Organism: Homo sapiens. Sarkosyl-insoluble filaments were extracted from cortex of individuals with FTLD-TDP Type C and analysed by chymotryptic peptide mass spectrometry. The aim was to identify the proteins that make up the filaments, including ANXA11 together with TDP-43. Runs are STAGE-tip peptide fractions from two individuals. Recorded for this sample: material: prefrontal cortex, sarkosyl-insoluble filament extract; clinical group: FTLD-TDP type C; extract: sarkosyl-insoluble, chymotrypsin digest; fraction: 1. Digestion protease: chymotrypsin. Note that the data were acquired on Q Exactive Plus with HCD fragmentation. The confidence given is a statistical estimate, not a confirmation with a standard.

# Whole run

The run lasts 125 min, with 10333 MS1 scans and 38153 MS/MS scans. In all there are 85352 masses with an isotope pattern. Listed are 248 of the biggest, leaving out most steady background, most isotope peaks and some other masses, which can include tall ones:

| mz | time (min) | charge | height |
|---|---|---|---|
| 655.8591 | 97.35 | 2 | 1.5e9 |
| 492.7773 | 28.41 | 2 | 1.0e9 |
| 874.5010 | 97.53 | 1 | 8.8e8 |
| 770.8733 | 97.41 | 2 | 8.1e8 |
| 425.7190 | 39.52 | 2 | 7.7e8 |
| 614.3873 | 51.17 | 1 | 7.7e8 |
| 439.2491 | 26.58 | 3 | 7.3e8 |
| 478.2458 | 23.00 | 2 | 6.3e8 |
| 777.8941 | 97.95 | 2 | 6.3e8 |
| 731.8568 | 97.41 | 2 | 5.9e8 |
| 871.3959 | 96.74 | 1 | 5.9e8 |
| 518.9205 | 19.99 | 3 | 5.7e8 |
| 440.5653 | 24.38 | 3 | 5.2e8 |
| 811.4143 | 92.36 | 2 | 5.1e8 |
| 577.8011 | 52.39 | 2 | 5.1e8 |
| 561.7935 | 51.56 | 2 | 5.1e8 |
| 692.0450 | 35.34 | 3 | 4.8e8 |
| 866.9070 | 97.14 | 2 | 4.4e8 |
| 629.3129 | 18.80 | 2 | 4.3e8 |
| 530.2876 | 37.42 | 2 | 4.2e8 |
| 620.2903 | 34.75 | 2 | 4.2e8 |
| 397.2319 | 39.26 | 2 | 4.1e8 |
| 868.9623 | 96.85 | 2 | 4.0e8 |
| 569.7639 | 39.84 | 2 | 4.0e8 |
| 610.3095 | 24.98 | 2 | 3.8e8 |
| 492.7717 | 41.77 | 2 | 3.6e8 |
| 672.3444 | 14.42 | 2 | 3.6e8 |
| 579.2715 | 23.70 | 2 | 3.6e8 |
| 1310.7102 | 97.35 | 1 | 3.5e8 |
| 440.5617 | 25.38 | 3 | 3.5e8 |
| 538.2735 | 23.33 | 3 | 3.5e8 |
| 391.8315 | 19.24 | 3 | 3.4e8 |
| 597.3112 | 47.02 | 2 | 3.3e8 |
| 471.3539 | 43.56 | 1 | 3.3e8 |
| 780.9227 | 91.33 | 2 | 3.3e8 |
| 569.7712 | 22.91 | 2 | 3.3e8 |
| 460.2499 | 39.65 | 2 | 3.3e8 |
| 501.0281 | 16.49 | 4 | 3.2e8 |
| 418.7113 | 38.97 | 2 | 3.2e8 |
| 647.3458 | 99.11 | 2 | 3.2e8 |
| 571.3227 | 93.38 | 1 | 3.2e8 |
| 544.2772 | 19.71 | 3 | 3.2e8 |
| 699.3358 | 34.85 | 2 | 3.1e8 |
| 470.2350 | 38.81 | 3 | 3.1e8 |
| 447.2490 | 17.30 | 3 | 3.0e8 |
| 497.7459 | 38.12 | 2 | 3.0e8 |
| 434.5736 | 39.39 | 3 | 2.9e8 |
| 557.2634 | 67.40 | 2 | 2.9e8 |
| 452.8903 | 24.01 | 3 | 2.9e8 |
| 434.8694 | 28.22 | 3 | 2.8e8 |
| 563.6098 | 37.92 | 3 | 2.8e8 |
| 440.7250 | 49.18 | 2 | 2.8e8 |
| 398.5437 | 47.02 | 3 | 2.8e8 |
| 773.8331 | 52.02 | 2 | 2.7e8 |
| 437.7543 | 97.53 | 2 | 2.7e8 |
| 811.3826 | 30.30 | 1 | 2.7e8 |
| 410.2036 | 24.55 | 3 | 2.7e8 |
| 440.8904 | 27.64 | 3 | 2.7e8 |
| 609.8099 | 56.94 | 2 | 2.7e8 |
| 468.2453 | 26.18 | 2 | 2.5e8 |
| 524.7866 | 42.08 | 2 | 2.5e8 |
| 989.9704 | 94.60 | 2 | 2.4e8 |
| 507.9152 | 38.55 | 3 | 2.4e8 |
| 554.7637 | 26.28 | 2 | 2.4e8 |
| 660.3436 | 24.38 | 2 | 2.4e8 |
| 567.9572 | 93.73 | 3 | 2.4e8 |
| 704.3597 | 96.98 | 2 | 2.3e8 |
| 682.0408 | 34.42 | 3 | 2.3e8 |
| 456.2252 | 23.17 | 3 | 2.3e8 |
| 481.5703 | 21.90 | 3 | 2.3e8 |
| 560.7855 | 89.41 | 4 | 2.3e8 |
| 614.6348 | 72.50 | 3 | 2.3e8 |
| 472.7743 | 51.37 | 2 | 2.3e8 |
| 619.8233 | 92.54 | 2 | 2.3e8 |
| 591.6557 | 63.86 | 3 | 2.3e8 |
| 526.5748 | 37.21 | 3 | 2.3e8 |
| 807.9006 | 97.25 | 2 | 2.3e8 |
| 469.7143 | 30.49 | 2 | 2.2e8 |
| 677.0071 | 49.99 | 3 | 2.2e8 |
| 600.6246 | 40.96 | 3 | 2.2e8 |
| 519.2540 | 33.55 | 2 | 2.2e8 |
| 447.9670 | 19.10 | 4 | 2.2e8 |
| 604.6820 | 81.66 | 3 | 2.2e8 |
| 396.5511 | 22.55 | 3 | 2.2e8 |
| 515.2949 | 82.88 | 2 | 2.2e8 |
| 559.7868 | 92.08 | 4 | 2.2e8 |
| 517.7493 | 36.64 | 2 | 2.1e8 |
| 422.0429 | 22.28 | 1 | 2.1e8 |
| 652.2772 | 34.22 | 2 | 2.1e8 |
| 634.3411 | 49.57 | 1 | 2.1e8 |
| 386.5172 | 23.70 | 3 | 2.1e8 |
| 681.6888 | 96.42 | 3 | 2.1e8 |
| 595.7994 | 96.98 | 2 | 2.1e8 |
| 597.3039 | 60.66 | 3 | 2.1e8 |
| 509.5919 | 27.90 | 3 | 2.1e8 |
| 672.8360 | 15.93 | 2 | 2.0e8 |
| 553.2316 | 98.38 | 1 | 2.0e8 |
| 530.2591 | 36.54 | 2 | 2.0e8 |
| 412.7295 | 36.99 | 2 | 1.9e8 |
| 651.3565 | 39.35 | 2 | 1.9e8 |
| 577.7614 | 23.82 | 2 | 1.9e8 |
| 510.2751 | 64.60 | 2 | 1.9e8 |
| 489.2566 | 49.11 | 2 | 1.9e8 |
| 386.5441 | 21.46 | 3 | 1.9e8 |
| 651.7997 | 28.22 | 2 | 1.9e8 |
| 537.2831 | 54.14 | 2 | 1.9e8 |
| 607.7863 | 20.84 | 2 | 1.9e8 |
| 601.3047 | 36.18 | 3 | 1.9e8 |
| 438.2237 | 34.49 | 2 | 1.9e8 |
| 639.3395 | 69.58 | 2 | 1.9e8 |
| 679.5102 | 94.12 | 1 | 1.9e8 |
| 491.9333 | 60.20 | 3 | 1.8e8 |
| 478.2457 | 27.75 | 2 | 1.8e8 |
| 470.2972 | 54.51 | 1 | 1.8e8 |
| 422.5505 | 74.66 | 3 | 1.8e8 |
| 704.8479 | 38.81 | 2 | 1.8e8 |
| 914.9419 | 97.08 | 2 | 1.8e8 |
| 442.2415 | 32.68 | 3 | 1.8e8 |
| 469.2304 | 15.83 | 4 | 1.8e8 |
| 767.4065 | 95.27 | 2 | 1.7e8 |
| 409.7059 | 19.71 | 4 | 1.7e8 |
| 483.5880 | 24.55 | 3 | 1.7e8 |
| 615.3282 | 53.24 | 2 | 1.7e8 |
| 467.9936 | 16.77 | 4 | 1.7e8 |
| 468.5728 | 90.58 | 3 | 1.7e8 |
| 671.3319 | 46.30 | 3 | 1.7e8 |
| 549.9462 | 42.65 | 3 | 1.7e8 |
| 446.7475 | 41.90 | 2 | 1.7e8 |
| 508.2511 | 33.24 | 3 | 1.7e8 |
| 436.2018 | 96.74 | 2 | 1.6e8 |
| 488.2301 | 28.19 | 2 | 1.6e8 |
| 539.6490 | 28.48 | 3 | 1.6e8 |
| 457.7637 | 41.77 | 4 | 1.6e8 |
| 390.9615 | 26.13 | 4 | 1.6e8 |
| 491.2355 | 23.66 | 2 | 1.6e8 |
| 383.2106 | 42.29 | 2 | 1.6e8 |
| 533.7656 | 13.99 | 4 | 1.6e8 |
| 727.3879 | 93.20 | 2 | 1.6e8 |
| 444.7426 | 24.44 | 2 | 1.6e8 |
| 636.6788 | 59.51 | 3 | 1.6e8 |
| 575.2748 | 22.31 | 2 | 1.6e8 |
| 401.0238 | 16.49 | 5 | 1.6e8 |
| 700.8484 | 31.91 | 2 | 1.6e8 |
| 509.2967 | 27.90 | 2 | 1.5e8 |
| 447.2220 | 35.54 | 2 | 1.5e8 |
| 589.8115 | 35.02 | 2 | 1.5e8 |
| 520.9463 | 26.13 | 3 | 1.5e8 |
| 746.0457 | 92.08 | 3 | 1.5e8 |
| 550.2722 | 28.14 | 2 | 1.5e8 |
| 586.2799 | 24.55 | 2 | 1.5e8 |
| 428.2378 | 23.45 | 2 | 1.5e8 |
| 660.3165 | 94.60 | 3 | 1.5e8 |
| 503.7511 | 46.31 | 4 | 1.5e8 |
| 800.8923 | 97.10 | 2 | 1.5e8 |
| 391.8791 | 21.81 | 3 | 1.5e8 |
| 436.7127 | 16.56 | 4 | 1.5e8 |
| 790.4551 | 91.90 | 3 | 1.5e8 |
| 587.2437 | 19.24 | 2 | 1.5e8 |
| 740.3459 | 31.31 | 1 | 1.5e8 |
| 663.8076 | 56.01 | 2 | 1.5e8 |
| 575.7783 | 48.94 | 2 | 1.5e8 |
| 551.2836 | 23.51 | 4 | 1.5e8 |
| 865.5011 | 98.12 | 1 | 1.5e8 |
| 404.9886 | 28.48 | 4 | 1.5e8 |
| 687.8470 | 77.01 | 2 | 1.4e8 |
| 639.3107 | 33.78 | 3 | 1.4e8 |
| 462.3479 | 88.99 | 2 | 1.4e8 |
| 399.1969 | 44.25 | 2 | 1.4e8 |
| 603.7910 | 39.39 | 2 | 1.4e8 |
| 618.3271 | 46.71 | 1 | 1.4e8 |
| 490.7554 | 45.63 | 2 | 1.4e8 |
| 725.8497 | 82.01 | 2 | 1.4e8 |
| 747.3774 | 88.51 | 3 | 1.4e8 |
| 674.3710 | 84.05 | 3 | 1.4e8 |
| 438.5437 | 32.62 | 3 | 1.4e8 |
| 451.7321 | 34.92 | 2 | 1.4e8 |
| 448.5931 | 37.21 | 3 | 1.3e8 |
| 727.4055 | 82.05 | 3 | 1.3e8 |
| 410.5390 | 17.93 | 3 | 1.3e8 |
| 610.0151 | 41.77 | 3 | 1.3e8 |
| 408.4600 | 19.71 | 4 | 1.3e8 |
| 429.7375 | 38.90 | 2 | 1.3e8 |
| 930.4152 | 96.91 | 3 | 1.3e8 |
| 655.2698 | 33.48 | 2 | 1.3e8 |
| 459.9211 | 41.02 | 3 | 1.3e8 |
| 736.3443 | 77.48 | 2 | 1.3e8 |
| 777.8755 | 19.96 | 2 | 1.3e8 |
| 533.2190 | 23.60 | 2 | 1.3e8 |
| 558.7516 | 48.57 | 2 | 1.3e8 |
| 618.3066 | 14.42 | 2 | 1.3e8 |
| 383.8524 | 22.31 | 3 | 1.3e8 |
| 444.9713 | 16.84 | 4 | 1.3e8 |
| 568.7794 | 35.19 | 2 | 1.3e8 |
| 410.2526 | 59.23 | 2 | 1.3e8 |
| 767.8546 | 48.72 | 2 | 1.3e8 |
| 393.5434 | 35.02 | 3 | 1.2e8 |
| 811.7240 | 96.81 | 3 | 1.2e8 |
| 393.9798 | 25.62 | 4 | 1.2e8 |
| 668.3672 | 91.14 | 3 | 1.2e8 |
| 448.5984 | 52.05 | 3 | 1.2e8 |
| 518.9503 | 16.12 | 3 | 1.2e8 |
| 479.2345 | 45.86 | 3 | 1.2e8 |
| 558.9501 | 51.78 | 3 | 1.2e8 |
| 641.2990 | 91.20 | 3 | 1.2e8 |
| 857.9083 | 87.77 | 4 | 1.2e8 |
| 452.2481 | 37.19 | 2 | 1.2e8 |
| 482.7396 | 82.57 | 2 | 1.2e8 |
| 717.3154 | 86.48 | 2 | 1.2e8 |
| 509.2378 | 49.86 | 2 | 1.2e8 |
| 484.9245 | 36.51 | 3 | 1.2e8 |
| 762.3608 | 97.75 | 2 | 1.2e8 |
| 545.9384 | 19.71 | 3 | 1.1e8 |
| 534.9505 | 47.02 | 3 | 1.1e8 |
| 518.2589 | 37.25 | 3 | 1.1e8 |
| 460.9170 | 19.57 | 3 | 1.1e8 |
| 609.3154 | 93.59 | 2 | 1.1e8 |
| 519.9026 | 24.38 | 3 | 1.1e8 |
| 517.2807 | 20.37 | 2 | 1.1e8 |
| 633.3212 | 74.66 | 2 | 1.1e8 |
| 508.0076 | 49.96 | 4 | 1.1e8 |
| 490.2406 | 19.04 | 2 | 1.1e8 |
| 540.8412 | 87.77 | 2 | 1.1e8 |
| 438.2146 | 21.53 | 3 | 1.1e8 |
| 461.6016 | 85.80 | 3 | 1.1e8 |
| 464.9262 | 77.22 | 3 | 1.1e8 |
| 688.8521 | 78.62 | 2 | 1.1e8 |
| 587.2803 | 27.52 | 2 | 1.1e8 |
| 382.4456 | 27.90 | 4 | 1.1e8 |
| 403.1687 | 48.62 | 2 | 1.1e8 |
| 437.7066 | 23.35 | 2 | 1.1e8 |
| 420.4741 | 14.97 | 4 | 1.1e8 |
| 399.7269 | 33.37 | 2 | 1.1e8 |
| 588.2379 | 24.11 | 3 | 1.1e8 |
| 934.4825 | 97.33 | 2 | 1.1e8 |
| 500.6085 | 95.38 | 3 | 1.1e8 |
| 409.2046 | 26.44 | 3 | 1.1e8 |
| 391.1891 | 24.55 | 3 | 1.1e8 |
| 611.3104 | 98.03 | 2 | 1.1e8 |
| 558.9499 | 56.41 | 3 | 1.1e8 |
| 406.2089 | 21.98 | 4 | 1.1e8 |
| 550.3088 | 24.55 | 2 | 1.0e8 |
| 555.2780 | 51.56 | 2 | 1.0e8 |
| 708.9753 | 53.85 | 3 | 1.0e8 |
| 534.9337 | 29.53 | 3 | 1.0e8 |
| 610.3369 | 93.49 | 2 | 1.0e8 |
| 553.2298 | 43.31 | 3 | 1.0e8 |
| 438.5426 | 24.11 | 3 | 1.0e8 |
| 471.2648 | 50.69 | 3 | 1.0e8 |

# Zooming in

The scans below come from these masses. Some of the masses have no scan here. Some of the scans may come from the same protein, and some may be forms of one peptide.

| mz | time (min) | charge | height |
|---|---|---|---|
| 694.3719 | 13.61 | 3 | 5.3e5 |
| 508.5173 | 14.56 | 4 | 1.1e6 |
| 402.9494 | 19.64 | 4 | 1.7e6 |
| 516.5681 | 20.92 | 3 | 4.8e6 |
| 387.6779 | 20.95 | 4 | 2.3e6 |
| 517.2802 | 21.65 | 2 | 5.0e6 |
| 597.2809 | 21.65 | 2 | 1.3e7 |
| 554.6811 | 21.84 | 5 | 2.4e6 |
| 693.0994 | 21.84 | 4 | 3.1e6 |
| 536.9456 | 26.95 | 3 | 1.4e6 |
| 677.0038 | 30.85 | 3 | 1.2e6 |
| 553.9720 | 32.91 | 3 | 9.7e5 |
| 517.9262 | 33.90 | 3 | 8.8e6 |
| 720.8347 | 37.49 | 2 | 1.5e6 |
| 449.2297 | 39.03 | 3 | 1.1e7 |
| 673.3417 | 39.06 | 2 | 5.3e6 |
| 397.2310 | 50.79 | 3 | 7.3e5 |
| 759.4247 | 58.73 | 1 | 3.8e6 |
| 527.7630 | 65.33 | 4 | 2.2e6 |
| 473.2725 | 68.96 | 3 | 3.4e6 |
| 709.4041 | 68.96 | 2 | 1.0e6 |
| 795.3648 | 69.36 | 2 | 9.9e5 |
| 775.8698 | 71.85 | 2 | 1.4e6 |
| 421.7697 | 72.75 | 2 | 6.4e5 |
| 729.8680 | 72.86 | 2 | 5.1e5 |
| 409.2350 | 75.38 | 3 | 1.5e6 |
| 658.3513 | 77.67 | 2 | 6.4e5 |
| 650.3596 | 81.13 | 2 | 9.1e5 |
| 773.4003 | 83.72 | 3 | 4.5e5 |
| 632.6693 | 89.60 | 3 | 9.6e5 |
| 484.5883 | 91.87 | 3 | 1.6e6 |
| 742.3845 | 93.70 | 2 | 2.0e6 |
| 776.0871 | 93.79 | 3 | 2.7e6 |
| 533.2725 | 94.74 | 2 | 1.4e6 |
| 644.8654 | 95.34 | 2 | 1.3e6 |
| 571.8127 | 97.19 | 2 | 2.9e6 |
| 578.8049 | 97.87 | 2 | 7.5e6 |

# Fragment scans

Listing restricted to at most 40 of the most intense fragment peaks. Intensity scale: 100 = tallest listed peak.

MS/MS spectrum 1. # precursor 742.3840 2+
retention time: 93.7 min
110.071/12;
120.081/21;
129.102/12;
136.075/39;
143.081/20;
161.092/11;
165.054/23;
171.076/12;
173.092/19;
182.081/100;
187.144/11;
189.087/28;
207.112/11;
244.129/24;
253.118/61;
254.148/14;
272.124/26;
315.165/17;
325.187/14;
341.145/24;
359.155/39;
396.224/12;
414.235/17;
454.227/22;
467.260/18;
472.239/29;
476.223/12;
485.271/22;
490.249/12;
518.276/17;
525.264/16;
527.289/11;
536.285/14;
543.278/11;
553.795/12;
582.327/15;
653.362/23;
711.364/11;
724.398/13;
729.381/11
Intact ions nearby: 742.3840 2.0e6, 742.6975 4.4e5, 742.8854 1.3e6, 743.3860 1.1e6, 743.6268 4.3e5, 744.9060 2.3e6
Candidate peptides:
  STTSIASVAGLTAAAY, probability 90%
Protein: NADH dehydrogenase [ubiquinone] 1 alpha subcomplex subunit 11 (NDUFA11, Q86Y39)
Matched peaks: y1 182.08; y2 253.12; b2 189.09; b5 490.25; b2-H2O 171.08; b3-H2O 272.12; b4-H2O 359.16; b5-H2O 472.24; b6-H2O 543.28; b8-H2O 729.38; a2 161.09; internal AA 143.08; internal TA 173.09; internal TAA 244.13; internal SVAG 315.17; imm(Y) 136.08

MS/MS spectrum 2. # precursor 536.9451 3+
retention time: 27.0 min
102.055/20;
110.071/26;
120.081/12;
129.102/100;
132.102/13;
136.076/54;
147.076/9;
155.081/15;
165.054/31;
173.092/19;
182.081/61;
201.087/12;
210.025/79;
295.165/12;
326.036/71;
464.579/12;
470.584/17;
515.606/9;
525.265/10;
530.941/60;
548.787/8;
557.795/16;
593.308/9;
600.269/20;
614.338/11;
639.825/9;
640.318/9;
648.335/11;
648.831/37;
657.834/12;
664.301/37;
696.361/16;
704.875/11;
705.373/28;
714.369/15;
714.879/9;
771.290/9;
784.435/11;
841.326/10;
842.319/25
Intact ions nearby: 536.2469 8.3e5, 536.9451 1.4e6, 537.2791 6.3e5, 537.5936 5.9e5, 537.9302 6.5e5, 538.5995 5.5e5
Candidate peptides:
  EAIERDKENTKLY, probability 90%
Protein: Pre-mRNA-processing factor 39 (PRPF39, Q86UA1)
Matched peaks: y1 182.08; y2 295.17; y10²⁺ 648.34; y11²⁺ 704.88; b2 201.09; b11²⁺ 657.83; y10-NH3²⁺ 639.83; y11-NH3²⁺ 696.36; b11-H2O²⁺ 648.83; b12-H2O²⁺ 705.37; a1 102.06; a2 173.09; parent-H2O³⁺ 530.94; imm(Y) 136.08

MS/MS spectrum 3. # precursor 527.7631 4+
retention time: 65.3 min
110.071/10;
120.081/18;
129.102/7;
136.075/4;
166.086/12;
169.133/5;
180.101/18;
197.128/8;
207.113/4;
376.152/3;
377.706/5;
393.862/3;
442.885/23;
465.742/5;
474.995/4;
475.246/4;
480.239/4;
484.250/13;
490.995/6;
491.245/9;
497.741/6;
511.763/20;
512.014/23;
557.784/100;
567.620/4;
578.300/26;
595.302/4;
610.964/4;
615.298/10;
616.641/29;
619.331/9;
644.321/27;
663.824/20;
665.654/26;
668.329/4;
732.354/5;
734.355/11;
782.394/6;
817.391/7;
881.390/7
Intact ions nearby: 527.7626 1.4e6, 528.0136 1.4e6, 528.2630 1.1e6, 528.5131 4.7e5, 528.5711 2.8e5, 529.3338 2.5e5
Candidate peptides:
  LM[Oxidation]DLRHPDFRESSRVSF, probability 99%
Protein: Isoform 2 of Syntaxin-binding protein 1 (STXBP1, P61764-2)
Matched peaks: y1 166.09; y8²⁺ 484.25; y9²⁺ 557.78; y10²⁺ 615.30; y11²⁺ 663.82; y11³⁺ 442.89; y12²⁺ 732.35; y14³⁺ 578.30; y15³⁺ 616.64; y16³⁺ 665.65; b3 376.15; b6 782.39; b8²⁺ 497.74; y8-H2O²⁺ 475.25; b2-CH4SO 197.13; parent-CH4SO⁴⁺ 511.76; imm(H) 110.07; imm(F) 120.08; parent-CH4SO⁴⁺ 13C 512.01

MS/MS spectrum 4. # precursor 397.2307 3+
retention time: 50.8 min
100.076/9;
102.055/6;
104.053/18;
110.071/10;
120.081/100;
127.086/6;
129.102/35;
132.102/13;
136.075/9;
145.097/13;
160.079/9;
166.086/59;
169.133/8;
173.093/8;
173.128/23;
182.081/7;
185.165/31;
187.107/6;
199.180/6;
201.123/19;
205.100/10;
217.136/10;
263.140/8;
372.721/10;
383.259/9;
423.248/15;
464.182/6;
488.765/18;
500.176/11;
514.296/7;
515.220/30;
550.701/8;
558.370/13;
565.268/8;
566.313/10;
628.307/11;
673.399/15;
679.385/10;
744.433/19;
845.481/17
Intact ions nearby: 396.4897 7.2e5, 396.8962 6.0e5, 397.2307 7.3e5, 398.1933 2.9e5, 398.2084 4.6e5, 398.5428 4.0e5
Candidate peptides:
  VLMTADAAKRL isolated at M+1, probability 99%
Protein: Acetyl-CoA acetyltransferase, mitochondrial (ACAT1, P24752)
Matched peaks: y1 132.10; y5 558.37; y6 673.40; y7 744.43; y7²⁺ 372.72; y8 845.48; y8²⁺ 423.25; y9²⁺ 488.77; a2 185.17; imm(M) 104.05

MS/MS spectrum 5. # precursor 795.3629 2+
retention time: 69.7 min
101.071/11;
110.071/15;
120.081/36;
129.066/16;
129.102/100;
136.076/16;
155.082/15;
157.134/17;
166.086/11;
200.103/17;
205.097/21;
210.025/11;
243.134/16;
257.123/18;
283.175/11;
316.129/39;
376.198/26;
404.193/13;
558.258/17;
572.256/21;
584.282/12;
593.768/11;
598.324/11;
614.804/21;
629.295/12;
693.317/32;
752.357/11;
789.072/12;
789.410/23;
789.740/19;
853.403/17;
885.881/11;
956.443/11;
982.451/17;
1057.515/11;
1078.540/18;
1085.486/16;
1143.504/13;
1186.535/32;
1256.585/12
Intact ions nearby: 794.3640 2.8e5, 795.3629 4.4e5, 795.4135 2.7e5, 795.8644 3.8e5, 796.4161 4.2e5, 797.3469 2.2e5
Candidate peptides:
  AGAGFTEEKDHLEW, probability 99%
Protein: Protein-serine O-palmitoleoyltransferase porcupine (PORCN, Q9H237)
Matched peaks: y1 205.10; y4 584.28; y7 956.44; y8 1085.49; y9 1186.54; y9²⁺ 593.77; b2 129.07; b3 200.10; b4 257.12; b5 404.19; b11 1143.50; b11²⁺ 572.26; b12 1256.59; b13²⁺ 693.32; y2-H2O 316.13; a2 101.07; a5 376.20; internal LE 243.13; imm(H) 110.07; imm(F) 120.08

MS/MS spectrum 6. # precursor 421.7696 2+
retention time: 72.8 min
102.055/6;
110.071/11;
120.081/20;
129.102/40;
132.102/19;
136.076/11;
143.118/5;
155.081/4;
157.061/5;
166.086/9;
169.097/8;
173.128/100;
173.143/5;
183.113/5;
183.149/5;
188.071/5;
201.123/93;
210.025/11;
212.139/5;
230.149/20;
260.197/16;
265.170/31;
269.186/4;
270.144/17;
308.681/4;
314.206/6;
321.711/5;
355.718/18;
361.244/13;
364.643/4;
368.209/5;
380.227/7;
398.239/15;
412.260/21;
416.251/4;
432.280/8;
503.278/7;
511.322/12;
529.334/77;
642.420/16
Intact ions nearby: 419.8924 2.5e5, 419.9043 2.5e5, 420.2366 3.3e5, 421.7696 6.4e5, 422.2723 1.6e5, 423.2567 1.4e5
Candidate peptides:
  SLLPATKL, probability 98%
Protein: Acetyl-CoA acetyltransferase, mitochondrial (ACAT1, P24752)
Matched peaks: y1 132.10; y2 260.20; y3 361.24; y4 432.28; y5 529.33; y5²⁺ 265.17; y6 642.42; y6²⁺ 321.71; b2 201.12; b3 314.21; y5-H2O 511.32; b2-H2O 183.11; a2 173.13; internal PA 169.10; internal TK-H2O 212.14; internal TK 230.15; internal PAT 270.14; internal PATK 398.24

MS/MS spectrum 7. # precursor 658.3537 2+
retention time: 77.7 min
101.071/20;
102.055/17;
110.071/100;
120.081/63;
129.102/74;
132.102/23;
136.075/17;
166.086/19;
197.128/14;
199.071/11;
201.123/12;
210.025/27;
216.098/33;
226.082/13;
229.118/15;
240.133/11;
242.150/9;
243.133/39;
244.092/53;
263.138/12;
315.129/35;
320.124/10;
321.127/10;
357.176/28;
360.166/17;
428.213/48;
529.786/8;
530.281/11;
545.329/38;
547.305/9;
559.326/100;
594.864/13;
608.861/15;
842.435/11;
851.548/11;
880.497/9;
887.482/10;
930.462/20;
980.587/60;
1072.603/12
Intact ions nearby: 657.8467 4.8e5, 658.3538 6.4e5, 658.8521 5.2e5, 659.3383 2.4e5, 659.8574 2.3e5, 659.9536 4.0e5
Candidate peptides:
  GSIKGLTEGLHGF, probability 99%
Protein: Superoxide dismutase [Cu-Zn] (SOD1, P00441)
Matched peaks: y1 166.09; y3 360.17; y9 930.46; y10²⁺ 529.79; b11²⁺ 547.31; b3-H2O 240.13; imm(E) 102.06; imm(H) 110.07; imm(F) 120.08

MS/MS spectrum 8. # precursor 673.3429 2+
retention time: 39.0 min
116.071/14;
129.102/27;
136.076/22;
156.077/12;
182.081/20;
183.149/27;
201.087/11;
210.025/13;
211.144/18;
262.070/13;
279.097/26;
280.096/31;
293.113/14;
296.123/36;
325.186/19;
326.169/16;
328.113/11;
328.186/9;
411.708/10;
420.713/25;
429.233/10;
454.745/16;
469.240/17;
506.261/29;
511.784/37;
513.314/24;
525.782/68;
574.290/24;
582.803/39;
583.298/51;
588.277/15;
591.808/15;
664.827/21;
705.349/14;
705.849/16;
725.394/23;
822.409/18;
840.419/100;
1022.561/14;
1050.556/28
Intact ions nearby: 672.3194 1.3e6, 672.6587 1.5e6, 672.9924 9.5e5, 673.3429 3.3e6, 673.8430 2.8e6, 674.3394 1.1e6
Candidate peptides:
  VREKPDDPLNY, probability 99%
Protein: NADH dehydrogenase [ubiquinone] 1 alpha subcomplex subunit 11 (NDUFA11, Q86Y39)
Matched peaks: y1 182.08; y2 296.12; y4 506.26; b4 513.31; b6 725.39; b7 840.42; b7²⁺ 420.71; b8²⁺ 469.24; b9 1050.56; b9²⁺ 525.78; b10²⁺ 582.80; y2-NH3 279.10; b7-H2O 822.41; b7-H2O²⁺ 411.71; b10-NH3²⁺ 574.29; a9 1022.56; parent-NH3²⁺ 664.83; internal PL-CO 183.15; internal PL 211.14; internal PLN 325.19; internal DPL 326.17; internal PDD 328.11; imm(Y) 136.08

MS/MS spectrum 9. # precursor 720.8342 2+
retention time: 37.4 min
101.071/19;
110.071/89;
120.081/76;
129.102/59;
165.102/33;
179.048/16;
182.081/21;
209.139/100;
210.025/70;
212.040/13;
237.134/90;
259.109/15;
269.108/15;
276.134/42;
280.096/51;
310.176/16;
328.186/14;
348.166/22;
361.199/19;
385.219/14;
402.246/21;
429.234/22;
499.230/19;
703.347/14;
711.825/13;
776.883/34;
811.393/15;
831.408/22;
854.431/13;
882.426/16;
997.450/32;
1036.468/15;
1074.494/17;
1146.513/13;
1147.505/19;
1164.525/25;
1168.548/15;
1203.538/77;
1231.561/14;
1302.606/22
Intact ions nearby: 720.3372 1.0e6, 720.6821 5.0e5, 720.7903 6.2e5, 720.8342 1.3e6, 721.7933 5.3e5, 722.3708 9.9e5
Candidate peptides:
  HVENEGAAGVDRW isolated at M+1, probability 99%
Protein: Inositol polyphosphate 1-phosphatase (INPP1, P49441)
Matched peaks: y2 361.20; y6 703.35; y8 831.41; y10 1074.49; y11 1203.54; y12 1302.61; b2 237.13; b3-H2O 348.17; a2 209.14; parent-NH3²⁺ 711.83; imm(H) 110.07

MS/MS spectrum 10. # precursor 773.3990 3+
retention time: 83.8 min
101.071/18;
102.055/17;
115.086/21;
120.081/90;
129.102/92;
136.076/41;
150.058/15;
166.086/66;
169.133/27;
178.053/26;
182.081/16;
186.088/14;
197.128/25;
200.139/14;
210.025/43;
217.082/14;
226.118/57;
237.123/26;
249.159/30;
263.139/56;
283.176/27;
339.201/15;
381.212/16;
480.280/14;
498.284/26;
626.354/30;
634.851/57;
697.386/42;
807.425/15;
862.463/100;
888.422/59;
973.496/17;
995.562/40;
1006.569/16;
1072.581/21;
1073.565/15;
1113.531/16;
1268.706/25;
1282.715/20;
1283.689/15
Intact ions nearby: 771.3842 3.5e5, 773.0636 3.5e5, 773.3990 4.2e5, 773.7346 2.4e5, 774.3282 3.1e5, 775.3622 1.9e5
Candidate peptides:
  LKMADSGGQPQLTQPGKLTEAF isolated at M+1, probability 60%
  other, probability 40%
Protein: Protein NDRG2 (NDRG2, Q9UN36), if the peptide is right
Matched peaks: y1 166.09; y2 237.12; y8 862.46; b9 888.42; b11 1113.53; y9-NH3 973.50; y10-H2O 1073.57; internal PGK 283.18; internal PQL 339.20; internal PGKLTE 626.35; imm(Q) 101.07; imm(E) 102.06; imm(F) 120.08

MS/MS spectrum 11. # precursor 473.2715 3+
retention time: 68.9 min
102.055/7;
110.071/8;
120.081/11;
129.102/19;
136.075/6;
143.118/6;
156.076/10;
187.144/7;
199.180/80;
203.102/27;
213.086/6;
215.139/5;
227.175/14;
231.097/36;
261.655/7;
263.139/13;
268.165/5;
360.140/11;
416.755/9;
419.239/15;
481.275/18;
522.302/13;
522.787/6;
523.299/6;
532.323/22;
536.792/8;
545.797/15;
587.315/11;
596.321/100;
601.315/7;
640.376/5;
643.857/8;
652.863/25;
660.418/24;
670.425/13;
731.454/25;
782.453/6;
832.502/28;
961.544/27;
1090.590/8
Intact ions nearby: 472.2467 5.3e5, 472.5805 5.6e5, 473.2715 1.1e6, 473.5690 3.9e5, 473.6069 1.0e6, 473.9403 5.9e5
Candidate peptides:
  IITEETAKIRPF, probability 99%
Protein: Phenylalanine--tRNA ligase beta subunit (FARSB, Q9NSD9)
Matched peaks: y2 263.14; y3 419.24; y4 532.32; y5 660.42; y6 731.45; y7 832.50; y7²⁺ 416.76; y8 961.54; y8²⁺ 481.28; y9 1090.59; y9²⁺ 545.80; y10²⁺ 596.32; y11²⁺ 652.86; b2 227.18; y9-H2O²⁺ 536.79; y10-H2O²⁺ 587.32; y11-H2O²⁺ 643.86; a2 199.18; internal IT-CO 187.14; internal TE-CO 203.10; internal TE-H2O 213.09; internal IT 215.14; internal TE 231.10; internal TEE 360.14; imm(E) 102.06; imm(F) 120.08

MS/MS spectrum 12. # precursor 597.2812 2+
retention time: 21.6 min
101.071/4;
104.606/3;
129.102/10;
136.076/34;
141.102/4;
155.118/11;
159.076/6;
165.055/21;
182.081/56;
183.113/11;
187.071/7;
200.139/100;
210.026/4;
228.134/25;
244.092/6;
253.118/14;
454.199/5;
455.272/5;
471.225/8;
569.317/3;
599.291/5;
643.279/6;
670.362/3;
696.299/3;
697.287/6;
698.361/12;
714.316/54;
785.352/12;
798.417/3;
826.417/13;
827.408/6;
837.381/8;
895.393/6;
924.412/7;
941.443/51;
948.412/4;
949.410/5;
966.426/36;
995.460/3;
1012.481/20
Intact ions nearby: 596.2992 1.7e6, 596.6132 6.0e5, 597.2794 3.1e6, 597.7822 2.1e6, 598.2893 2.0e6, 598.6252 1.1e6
Candidate peptides:
  NIARNEQDAY, probability 99%
Protein: Acetyl-CoA acetyltransferase, mitochondrial (ACAT1, P24752)
Matched peaks: y1 182.08; y2 253.12; y7 895.39; y8 966.43; b2 228.13; b4 455.27; b5 569.32; b6 698.36; b7 826.42; b8 941.44; b8²⁺ 471.23; b9 1012.48; y8-H2O 948.41; y8-NH3 949.41; b8-NH3 924.41; b9-NH3 995.46; a2 200.14; a6 670.36; a7 798.42; internal DA-CO 159.08; internal DA 187.07; internal NE 244.09; imm(Q) 101.07; imm(Y) 136.08

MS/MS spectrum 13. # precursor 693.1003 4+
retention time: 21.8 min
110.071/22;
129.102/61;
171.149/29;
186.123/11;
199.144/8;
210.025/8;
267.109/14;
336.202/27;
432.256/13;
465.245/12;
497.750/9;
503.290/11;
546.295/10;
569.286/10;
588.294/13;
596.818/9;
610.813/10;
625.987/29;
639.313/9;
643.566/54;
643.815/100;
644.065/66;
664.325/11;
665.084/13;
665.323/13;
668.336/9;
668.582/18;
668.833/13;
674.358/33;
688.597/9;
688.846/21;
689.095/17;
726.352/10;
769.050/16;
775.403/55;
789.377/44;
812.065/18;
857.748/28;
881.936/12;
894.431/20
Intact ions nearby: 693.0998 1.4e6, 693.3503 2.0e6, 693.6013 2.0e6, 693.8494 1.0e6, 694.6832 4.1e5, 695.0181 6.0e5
Candidate peptides:
  VVHEKADDLGKGGNEESTKTGNAGSRL, probability 99%
Protein: Superoxide dismutase [Cu-Zn] (SOD1, P00441)
Matched peaks: y4 432.26; y5 503.29; y7 674.36; y8 775.40; y11²⁺ 546.30; y12²⁺ 610.81; y16²⁺ 789.38; y17³⁺ 569.29; y18²⁺ 881.94; y18³⁺ 588.29; y19³⁺ 625.99; y20³⁺ 664.33; y22³⁺ 726.35; y23³⁺ 769.05; y24³⁺ 812.07; y25³⁺ 857.75; y25⁴⁺ 643.57; y26⁴⁺ 668.34; b2 199.14; b3 336.20; b4 465.25; b8 894.43; b11²⁺ 596.82; a2 171.15; parent-H2O⁴⁺ 688.60; parent-NH3⁴⁺ 688.85; internal GK 186.12; internal HE 267.11; imm(H) 110.07; y25⁴⁺ 13C 643.82; y25⁴⁺ 13C2 644.07; y26⁴⁺ 13C 668.58; y26⁴⁺ 13C2 668.83; parent-NH3⁴⁺ 13C 689.10

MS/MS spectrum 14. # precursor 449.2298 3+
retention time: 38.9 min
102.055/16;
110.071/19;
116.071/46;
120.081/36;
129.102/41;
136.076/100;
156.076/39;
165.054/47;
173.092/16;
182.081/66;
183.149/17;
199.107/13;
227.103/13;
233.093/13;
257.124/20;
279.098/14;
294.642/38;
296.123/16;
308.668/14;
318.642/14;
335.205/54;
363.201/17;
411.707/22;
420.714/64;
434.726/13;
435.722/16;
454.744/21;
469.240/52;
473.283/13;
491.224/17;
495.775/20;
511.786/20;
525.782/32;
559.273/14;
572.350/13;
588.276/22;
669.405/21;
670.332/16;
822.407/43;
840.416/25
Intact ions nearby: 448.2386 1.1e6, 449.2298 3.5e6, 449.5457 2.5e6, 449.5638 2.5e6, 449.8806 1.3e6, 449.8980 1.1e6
The same neutral mass as scan 8, in a different charge state and at about the same time. Recurring here: that scan's b7, b7²⁺, b8²⁺, b9²⁺, y1 and y2.
Candidate peptides:
  VREKPDDPLNY, probability 99%
Protein: NADH dehydrogenase [ubiquinone] 1 alpha subcomplex subunit 11 (NDUFA11, Q86Y39)
Matched peaks: y1 182.08; y2 296.12; b6²⁺ 363.20; b7 840.42; b7²⁺ 420.71; b8²⁺ 469.24; b9²⁺ 525.78; y2-NH3 279.10; b2-NH3²⁺ 120.08; b7-H2O 822.41; b7-H2O²⁺ 411.71; imm(E) 102.06; imm(Y) 136.08

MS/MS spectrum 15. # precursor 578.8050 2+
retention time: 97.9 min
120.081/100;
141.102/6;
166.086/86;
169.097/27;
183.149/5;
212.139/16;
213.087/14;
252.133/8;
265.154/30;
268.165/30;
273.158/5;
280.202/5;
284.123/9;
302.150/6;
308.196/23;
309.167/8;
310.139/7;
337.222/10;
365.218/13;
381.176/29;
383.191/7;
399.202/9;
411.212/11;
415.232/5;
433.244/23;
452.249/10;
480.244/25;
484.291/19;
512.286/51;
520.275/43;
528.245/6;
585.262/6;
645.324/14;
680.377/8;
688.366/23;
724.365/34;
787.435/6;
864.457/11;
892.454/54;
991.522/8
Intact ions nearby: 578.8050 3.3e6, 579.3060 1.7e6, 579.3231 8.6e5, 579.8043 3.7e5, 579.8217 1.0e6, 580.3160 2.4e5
Candidate peptides:
  FGPPLPDPAVF, probability 99%
Protein: Rap1 GTPase-activating protein 1 (RAP1GAP, P47736)
Matched peaks: y1 166.09; y2 265.15; y4 433.24; y6 645.32; b3 302.15; b4 399.20; b5 512.29; b7 724.37; b9 892.45; b10 991.52; y4-H2O 415.23; a5 484.29; a9 864.46; internal PA-CO 141.10; internal PA 169.10; internal PD 213.09; internal GPP 252.13; internal PAV 268.17; internal DPA 284.12; internal PPL 308.20; internal PDP 310.14; internal GPPL 365.22; internal PDPA 381.18; internal DPAV 383.19; internal PDPAV 480.24; internal PPLPD 520.28; imm(F) 120.08

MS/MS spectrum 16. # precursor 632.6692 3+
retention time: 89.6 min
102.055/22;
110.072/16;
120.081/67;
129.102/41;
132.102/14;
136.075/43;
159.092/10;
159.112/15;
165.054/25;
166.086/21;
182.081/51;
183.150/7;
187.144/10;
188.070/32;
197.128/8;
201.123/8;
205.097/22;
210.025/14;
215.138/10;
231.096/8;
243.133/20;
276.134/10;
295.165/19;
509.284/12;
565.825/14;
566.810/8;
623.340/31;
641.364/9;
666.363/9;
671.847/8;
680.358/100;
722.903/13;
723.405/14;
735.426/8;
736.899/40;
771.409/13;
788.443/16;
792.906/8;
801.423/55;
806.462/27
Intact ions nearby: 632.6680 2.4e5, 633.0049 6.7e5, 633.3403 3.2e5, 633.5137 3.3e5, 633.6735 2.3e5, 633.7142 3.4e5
Candidate peptides:
  RNIITHAPNLDNIELY, probability 99%
Protein: Protein NDRG2 (NDRG2, Q9UN36)
Matched peaks: y1 182.08; y2 295.17; b6 735.43; b7 806.46; b9²⁺ 509.28; b10²⁺ 565.83; b11²⁺ 623.34; b12²⁺ 680.36; b13²⁺ 736.90; b14²⁺ 801.42; b12-NH3²⁺ 671.85; b14-NH3²⁺ 792.91; internal IT-CO 187.14; internal IT-H2O 197.13; internal IT 215.14; internal IE 243.13; imm(E) 102.06; imm(H) 110.07; imm(Y) 136.08

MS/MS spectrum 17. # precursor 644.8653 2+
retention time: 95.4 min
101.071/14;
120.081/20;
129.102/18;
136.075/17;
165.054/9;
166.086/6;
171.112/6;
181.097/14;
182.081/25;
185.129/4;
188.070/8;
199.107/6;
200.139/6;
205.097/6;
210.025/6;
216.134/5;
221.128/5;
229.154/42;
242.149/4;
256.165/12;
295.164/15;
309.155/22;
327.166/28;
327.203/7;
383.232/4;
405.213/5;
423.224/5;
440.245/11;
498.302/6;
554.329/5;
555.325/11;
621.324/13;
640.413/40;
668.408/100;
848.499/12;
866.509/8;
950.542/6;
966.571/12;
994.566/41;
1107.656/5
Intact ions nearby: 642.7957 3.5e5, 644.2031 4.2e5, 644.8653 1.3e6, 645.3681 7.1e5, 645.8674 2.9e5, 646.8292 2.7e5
Candidate peptides:
  DRILGIPTQLY, probability 99%
Protein: Pre-mRNA-processing factor 39 (PRPF39, Q86UA1)
Matched peaks: y1 182.08; y2 295.16; y3 423.22; y5 621.32; b4 498.30; b5 555.33; b6 668.41; b7²⁺ 383.23; b8 866.51; b9 994.57; b10 1107.66; b10²⁺ 554.33; y3-H2O 405.21; b8-H2O 848.50; a6 640.41; a9 966.57; internal LG 171.11; internal PT-H2O 181.10; internal PT 199.11; internal QL 242.15; internal PTQ-H2O 309.16; internal PTQ 327.17; imm(Q) 101.07; imm(Y) 136.08

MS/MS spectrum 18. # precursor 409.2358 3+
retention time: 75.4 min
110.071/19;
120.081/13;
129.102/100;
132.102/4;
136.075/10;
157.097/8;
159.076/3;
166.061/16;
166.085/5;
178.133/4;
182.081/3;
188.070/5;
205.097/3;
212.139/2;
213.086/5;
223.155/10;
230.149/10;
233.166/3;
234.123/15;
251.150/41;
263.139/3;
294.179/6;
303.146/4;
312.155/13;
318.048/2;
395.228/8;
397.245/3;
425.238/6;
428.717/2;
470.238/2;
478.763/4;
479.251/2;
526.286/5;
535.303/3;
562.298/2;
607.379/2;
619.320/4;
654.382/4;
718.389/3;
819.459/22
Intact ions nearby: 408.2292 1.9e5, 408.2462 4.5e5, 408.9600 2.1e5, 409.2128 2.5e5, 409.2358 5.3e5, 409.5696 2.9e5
Candidate peptides:
  GVLHPDVITKF, probability 99%
Protein: Phenylalanine--tRNA ligase beta subunit (FARSB, Q9NSD9)
Matched peaks: y1 166.09; y2 294.18; y3 395.23; y5 607.38; y7 819.46; y8²⁺ 478.76; y9²⁺ 535.30; b2 157.10; b6 619.32; b7 718.39; a2 129.10; internal TK-H2O 212.14; internal PD 213.09; internal LH-CO 223.16; internal TK 230.15; internal LH 251.15; internal PDV 312.16; internal PDVI 425.24; internal PDVIT 526.29; internal PDVITK 654.38; imm(H) 110.07; imm(F) 120.08

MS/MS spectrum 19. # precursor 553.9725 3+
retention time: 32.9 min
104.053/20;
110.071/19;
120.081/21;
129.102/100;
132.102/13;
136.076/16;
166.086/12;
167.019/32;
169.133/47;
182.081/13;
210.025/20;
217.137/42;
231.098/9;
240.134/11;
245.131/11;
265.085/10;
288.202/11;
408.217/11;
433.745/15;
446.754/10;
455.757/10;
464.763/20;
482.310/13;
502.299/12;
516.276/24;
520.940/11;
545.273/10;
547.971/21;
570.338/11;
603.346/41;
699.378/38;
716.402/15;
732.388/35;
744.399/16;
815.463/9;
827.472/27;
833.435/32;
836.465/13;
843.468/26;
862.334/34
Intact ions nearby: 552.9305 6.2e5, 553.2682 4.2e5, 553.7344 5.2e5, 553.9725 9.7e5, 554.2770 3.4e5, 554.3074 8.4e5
Candidate peptides:
  TQRLAEKTETVDRL, probability 99%
Protein: Myosin-14 (MYH14, Q7Z406)
Matched peaks: y1 132.10; y2 288.20; y4 502.30; y5 603.35; y6 732.39; y7 833.44; b5 570.34; b6 699.38; b7 827.47; b8²⁺ 464.76; y7-H2O²⁺ 408.22; b8-H2O²⁺ 455.76; parent-H2O³⁺ 547.97

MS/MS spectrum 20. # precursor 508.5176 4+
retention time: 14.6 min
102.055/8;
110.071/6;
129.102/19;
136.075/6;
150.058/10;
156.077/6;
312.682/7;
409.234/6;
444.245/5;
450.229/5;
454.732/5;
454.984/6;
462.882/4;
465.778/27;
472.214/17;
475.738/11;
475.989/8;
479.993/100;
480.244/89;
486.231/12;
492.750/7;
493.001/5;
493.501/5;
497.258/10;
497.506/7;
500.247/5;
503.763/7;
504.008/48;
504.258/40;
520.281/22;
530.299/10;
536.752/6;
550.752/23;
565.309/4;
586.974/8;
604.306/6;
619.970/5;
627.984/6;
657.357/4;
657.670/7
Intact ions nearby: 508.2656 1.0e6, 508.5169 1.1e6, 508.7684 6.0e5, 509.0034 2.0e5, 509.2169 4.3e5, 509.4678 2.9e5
Candidate peptides:
  RDAEVERDEERKQRTL isolated at M+1, probability 90%
Protein: Myosin-14 (MYH14, Q7Z406)
Matched peaks: y7²⁺ 465.78; y8²⁺ 530.30; y10³⁺ 444.25; y12³⁺ 520.28; y14³⁺ 586.97; b4 472.21; b8²⁺ 486.23; b9²⁺ 550.75; parent-H2O⁴⁺ 503.76; parent-NH3⁴⁺ 504.01; internal VERD 500.25; imm(E) 102.06; parent-NH3⁴⁺ 13C 504.26

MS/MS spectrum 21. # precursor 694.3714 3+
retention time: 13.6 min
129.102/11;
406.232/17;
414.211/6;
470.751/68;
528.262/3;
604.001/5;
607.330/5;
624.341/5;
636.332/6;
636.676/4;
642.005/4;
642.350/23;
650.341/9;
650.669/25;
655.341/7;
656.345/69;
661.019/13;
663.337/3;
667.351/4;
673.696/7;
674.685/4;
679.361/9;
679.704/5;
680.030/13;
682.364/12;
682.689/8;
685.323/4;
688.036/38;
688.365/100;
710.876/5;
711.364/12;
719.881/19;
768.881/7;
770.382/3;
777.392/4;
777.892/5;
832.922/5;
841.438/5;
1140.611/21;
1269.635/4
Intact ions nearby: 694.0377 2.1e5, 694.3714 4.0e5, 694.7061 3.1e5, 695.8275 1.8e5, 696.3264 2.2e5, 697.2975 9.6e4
Candidate peptides: unassigned

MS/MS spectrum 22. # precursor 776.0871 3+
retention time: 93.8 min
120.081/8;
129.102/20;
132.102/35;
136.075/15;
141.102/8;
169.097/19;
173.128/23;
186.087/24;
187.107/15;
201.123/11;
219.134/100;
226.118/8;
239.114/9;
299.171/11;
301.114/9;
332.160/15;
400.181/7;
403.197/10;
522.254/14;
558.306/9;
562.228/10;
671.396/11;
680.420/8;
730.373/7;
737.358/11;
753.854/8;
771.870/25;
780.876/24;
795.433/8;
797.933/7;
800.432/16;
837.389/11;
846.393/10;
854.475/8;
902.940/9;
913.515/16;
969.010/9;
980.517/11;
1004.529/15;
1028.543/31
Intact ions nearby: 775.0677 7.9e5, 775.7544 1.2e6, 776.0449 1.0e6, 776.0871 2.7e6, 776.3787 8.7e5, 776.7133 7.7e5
Candidate peptides:
  ANIKMLEIDPQKVNIN[Deamidated]GGAVSL isolated at M+1, probability 90%
Protein: Acetyl-CoA acetyltransferase, mitochondrial (ACAT1, P24752)
Matched peaks: y1 132.10; y2 219.13; b2 186.09; b3 299.17; b5 558.31; b6 671.40; b7 800.43; b8 913.52; b9 1028.54; b14²⁺ 797.93; b15²⁺ 854.48; b18²⁺ 969.01; b19²⁺ 1004.53; y2-H2O 201.12; internal VS-H2O 169.10; internal VS 187.11; internal PQ 226.12; internal N[Deamidated]GGA 301.11; internal NIN[Deamidated]G 400.18

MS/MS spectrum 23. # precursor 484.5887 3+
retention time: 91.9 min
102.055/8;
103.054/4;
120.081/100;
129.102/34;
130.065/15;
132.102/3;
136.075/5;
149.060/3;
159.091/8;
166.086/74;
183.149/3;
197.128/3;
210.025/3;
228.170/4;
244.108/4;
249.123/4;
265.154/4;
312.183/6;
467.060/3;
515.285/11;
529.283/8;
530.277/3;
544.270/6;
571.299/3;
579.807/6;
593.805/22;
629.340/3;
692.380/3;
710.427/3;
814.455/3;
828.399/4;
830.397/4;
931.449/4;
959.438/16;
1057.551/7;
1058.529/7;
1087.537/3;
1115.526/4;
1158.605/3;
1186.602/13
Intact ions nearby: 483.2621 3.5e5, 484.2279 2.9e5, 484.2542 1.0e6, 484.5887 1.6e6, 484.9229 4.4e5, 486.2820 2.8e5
Candidate peptides:
  VKMGRLEGWEVF isolated at M+1, probability 90%
Protein: NADH dehydrogenase [ubiquinone] 1 alpha subcomplex subunit 11 (NDUFA11, Q86Y39)
Matched peaks: y1 166.09; y2 265.15; b2 228.17; b7 814.46; b9 1057.55; b9²⁺ 529.28; b10 1186.60; b10²⁺ 593.81; a10 1158.61; internal GW 244.11; imm(E) 102.06; imm(F) 120.08; imm(W) 159.09

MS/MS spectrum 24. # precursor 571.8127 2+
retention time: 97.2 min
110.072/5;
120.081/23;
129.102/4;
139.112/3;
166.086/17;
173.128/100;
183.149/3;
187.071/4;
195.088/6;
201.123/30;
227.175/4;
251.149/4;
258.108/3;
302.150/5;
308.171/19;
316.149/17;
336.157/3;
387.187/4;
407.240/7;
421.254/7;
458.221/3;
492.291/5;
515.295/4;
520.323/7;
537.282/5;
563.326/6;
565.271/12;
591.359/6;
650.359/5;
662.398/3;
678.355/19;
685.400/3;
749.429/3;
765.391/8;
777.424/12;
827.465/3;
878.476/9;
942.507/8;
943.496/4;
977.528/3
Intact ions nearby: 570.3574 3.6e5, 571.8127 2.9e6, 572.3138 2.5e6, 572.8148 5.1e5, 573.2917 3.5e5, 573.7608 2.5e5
Candidate peptides:
  SLDAALGHLVF, probability 99%
Protein: Rap1 GTPase-activating protein 1 (RAP1GAP, P47736)
Matched peaks: y1 166.09; y4 515.30; y6 685.40; y8 827.47; y9 942.51; b2 201.12; b3 316.15; b4 387.19; b5 458.22; b8 765.39; b9 878.48; b10 977.53; a2 173.13; internal DA 187.07; internal GH 195.09; internal HL 251.15; internal DAA 258.11; internal LGH 308.17; internal GHLV 407.24; internal LGHL 421.25; imm(H) 110.07; imm(F) 120.08

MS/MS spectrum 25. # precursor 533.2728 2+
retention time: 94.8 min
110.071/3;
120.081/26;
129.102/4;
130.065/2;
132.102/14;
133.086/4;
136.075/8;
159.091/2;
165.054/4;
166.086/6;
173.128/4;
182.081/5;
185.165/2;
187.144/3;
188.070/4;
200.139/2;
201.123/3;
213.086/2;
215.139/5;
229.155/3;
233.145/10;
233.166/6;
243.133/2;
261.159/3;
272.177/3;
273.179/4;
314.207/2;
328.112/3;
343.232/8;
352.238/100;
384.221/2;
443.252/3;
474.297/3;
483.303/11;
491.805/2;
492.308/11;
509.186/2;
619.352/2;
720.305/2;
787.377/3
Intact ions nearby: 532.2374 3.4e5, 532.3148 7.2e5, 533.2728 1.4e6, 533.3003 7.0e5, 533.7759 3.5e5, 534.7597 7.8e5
Candidate peptides:
  FLGGC[Carbamidomethyl]AGGLTL, probability 90%
Protein: NADH dehydrogenase [ubiquinone] 1 alpha subcomplex subunit 11 (NDUFA11, Q86Y39)
Matched peaks: y1 132.10; y2 233.15; b2 261.16; b8 720.31; y2-H2O 215.14; y9-H2O 787.38; a2 233.17; imm(F) 120.08

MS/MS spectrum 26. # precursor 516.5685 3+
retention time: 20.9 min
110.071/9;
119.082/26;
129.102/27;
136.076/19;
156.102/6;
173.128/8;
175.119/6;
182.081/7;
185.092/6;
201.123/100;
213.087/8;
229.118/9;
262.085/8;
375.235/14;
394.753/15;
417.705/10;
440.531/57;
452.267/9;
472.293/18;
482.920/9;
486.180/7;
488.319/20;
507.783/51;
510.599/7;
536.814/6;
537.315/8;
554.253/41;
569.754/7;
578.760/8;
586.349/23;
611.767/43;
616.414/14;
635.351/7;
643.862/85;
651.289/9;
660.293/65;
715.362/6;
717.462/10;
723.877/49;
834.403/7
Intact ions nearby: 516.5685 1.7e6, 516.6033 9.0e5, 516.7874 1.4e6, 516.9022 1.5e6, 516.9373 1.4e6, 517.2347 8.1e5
Candidate peptides:
  DIPDGTDC[Carbamidomethyl]HRKAY, probability 99%
Protein: NADH dehydrogenase [ubiquinone] 1 alpha subcomplex subunit 11 (NDUFA11, Q86Y39)
Matched peaks: y1 182.08; y4 537.32; y6 834.40; y6²⁺ 417.71; y9²⁺ 554.25; y10²⁺ 611.77; y11²⁺ 660.29; y11³⁺ 440.53; b2 229.12; y11-H2O²⁺ 651.29; a2 201.12; internal PDGTD 486.18; imm(H) 110.07; imm(Y) 136.08

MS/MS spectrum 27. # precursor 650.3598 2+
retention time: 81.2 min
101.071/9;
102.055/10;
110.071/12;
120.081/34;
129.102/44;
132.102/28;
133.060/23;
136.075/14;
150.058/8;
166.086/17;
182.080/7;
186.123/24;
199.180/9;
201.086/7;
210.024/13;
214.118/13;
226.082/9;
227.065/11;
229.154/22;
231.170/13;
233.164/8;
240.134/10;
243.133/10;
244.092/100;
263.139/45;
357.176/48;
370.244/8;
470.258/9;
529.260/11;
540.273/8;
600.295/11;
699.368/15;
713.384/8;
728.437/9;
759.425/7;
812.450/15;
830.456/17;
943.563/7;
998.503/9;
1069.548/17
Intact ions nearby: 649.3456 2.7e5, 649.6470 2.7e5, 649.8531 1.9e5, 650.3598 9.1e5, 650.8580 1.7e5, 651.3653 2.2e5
Candidate peptides:
  DQLLAEEKAAVL, probability 99%
Protein: Myosin-14 (MYH14, Q7Z406)
Matched peaks: y1 132.10; y2 231.17; y7 759.43; y8 830.46; b2 244.09; b3 357.18; b4 470.26; b9 998.50; b10 1069.55; y8-H2O 812.45; b2-H2O 226.08; b2-NH3 227.07; internal AE 201.09; internal KAAV 370.24; imm(Q) 101.07; imm(E) 102.06

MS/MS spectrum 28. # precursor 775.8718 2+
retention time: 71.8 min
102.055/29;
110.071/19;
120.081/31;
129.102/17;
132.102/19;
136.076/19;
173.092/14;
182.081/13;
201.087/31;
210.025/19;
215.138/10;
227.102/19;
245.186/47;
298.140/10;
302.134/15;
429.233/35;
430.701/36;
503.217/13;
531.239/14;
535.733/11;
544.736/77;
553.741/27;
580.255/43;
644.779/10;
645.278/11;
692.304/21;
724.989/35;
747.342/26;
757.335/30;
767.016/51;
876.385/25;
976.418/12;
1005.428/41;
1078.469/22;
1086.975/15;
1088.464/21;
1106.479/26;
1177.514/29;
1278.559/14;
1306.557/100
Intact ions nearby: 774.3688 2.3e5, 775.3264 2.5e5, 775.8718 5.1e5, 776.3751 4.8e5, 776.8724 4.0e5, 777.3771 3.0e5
Candidate peptides:
  RLC[Carbamidomethyl]STEEETAELL, probability 99%
Protein: Inositol polyphosphate 1-phosphatase (INPP1, P49441)
Matched peaks: y1 132.10; y2 245.19; b6 747.34; b7 876.39; b8 1005.43; b8²⁺ 503.22; b9 1106.48; b9²⁺ 553.74; b10 1177.51; b11 1306.56; b9-H2O 1088.46; b9-H2O²⁺ 544.74; b10-H2O²⁺ 580.26; b11-H2O²⁺ 644.78; a11 1278.56; internal TA 173.09; internal AE 201.09; internal ETA 302.13; imm(E) 102.06; b11-H2O²⁺ 13C 645.28

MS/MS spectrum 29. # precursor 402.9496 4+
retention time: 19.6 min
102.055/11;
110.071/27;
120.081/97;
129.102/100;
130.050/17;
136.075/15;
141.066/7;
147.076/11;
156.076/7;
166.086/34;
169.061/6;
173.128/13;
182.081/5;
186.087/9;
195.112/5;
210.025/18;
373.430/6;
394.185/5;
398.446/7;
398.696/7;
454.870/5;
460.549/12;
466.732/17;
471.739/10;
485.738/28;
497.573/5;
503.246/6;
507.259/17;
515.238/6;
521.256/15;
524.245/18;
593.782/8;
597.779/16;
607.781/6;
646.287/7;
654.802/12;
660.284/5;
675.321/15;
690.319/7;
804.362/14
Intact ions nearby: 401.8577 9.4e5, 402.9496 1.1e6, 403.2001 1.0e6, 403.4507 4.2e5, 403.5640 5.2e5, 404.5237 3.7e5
Candidate peptides:
  TKANFDKESERHF, probability 99%
Protein: Importin subunit beta-1 (KPNB1, Q14974)
Matched peaks: y1 166.09; y5 675.32; y6 804.36; y7²⁺ 466.73; y8²⁺ 524.25; y9²⁺ 597.78; y10²⁺ 654.80; y11²⁺ 690.32; y11³⁺ 460.55; y12³⁺ 503.25; y8-H2O²⁺ 515.24; y10-NH3²⁺ 646.29; parent-H2O⁴⁺ 398.45; parent-NH3⁴⁺ 398.70; internal AN 186.09; imm(E) 102.06; imm(H) 110.07; imm(F) 120.08

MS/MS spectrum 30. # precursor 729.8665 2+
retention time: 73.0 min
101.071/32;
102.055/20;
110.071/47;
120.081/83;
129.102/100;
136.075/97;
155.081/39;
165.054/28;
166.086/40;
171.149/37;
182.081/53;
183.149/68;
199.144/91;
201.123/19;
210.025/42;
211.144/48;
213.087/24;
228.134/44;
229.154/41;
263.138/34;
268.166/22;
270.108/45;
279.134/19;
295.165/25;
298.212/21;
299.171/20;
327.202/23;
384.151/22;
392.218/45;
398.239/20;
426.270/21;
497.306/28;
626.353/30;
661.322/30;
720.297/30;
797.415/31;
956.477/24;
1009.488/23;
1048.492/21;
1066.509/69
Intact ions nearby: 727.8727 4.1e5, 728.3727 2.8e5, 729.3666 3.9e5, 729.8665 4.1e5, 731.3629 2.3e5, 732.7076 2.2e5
Candidate peptides:
  VVVQAEGGGPDGPLY isolated at M+1, probability 99%
Protein: Rap1 GTPase-activating protein 1 (RAP1GAP, P47736)
Matched peaks: y1 182.08; y2 295.17; y3 392.22; y6 661.32; b2 199.14; b3 298.21; b4 426.27; b5 497.31; b6 626.35; b9 797.42; b11 1009.49; b12 1066.51; b12-H2O 1048.49; a2 171.15; internal GPL 268.17; internal GPD 270.11; internal VQA 299.17; internal VVQ 327.20; internal VVQA 398.24; imm(Q) 101.07; imm(E) 102.06; imm(Y) 136.08

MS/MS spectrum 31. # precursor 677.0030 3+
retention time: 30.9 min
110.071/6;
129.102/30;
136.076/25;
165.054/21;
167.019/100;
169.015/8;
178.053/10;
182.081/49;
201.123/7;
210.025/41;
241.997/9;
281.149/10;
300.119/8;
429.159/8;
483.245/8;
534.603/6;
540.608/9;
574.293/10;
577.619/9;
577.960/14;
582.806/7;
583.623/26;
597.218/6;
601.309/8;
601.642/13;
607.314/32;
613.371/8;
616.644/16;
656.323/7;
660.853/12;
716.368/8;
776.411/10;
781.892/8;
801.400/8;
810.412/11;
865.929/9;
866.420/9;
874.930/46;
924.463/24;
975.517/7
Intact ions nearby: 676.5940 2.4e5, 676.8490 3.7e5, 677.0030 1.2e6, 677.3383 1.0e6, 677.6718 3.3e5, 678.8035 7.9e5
Candidate peptides:
  ADLEKRHDNIKPSDEVY, probability 90%
Protein: Pre-mRNA-processing factor 39 (PRPF39, Q86UA1)
Matched peaks: y1 182.08; y2 281.15; b8²⁺ 483.25; b11²⁺ 660.85; b14²⁺ 810.41; b15²⁺ 874.93; b16²⁺ 924.46; b14-H2O²⁺ 801.40; b15-H2O²⁺ 865.93; b15-NH3²⁺ 866.42; internal PSD 300.12; internal PSDE 429.16; imm(H) 110.07; imm(Y) 136.08

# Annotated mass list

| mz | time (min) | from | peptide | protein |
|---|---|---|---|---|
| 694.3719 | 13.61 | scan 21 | unassigned | - |
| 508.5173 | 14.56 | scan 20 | RDAEVERDEERKQRTL isolated at M+1 | MYH14 |
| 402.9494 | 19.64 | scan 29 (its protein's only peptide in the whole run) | TKANFDKESERHF | KPNB1 (rests on one peptide) |
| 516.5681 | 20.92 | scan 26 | DIPDGTDC[Carbamidomethyl]HRKAY | NDUFA11 |
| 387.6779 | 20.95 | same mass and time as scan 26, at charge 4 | DIPDGTDC[Carbamidomethyl]HRKAY | NDUFA11 |
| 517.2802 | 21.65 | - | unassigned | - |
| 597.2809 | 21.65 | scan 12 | NIARNEQDAY | ACAT1 |
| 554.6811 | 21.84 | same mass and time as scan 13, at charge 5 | VVHEKADDLGKGGNEESTKTGNAGSRL | SOD1 |
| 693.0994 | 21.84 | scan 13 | VVHEKADDLGKGGNEESTKTGNAGSRL | SOD1 |
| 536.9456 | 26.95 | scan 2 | EAIERDKENTKLY | PRPF39 |
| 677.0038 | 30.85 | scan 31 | ADLEKRHDNIKPSDEVY | PRPF39 |
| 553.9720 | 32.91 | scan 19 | TQRLAEKTETVDRL | MYH14 |
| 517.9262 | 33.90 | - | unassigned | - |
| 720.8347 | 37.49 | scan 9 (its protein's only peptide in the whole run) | HVENEGAAGVDRW isolated at M+1 | INPP1 (rests on one peptide) |
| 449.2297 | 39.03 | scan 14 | VREKPDDPLNY | NDUFA11 |
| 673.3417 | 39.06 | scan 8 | VREKPDDPLNY | NDUFA11 |
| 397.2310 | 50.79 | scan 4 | VLMTADAAKRL isolated at M+1 | ACAT1 |
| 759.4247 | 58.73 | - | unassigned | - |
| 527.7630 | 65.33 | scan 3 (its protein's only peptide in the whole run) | LM[Oxidation]DLRHPDFRESSRVSF | STXBP1 (rests on one peptide) |
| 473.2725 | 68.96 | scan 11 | IITEETAKIRPF | FARSB |
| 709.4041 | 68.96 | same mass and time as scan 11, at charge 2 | IITEETAKIRPF | FARSB |
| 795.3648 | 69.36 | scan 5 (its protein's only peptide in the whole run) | AGAGFTEEKDHLEW | PORCN (rests on one peptide) |
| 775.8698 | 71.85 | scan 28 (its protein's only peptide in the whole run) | RLC[Carbamidomethyl]STEEETAELL | INPP1 (rests on one peptide) |
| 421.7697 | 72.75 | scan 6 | SLLPATKL | ACAT1 |
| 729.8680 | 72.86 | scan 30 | VVVQAEGGGPDGPLY isolated at M+1 | RAP1GAP |
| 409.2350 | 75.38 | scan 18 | GVLHPDVITKF | FARSB |
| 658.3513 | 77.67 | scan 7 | GSIKGLTEGLHGF | SOD1 |
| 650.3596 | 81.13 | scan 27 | DQLLAEEKAAVL | MYH14 |
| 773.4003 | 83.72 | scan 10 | LKMADSGGQPQLTQPGKLTEAF isolated at M+1 (uncertain) | NDRG2, if the peptide is right |
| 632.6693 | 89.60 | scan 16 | RNIITHAPNLDNIELY | NDRG2 |
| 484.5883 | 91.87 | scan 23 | VKMGRLEGWEVF isolated at M+1 | NDUFA11 |
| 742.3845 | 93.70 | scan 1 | STTSIASVAGLTAAAY | NDUFA11 |
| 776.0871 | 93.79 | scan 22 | ANIKMLEIDPQKVNIN[Deamidated]GGAVSL isolated at M+1 | ACAT1 |
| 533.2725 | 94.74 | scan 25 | FLGGC[Carbamidomethyl]AGGLTL | NDUFA11 |
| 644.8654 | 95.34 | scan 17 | DRILGIPTQLY | PRPF39 |
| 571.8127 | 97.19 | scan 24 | SLDAALGHLVF | RAP1GAP |
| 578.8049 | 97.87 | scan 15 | FGPPLPDPAVF | RAP1GAP |

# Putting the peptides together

- Scans 1, 8, 14, 23, 25 and 26: 5 peptides of NADH dehydrogenase [ubiquinone] 1 alpha subcomplex subunit 11 (NDUFA11, Q86Y39). These scans cover residues 11-39, 80-101 and 125-136 of its 141 residues.
- Scans 2, 17 and 31: 3 peptides of Pre-mRNA-processing factor 39 (PRPF39, Q86UA1). These scans cover residues 136-152, 230-240 and 518-530 of its 669 residues.
- Scans 4, 6, 12 and 22: 4 peptides of Acetyl-CoA acetyltransferase, mitochondrial (ACAT1, P24752). These scans cover residues 60-67, 205-214, 294-304 and 362-383 of its 427 residues.
- Scans 7 and 13: 2 peptides of Superoxide dismutase [Cu-Zn] (SOD1, P00441). These scans cover residues 34-46 and 119-145 of its 154 residues.
- Scans 9 and 28: 2 peptides of Inositol polyphosphate 1-phosphatase (INPP1, P49441). These scans cover residues 95-107 and 354-366 of its 399 residues.
- Scans 11 and 18: 2 peptides of Phenylalanine--tRNA ligase beta subunit (FARSB, Q9NSD9). These scans cover residues 109-120 and 562-572 of its 589 residues.
- Scans 15, 24 and 30: 3 peptides of Rap1 GTPase-activating protein 1 (RAP1GAP, P47736). These scans cover residues 104-114, 318-332 and 345-355 of its 663 residues.
- Scans 19, 20 and 27: 3 peptides of Myosin-14 (MYH14, Q7Z406). These scans cover residues 1422-1435, 1471-1482 and 1616-1631 of its 1995 residues.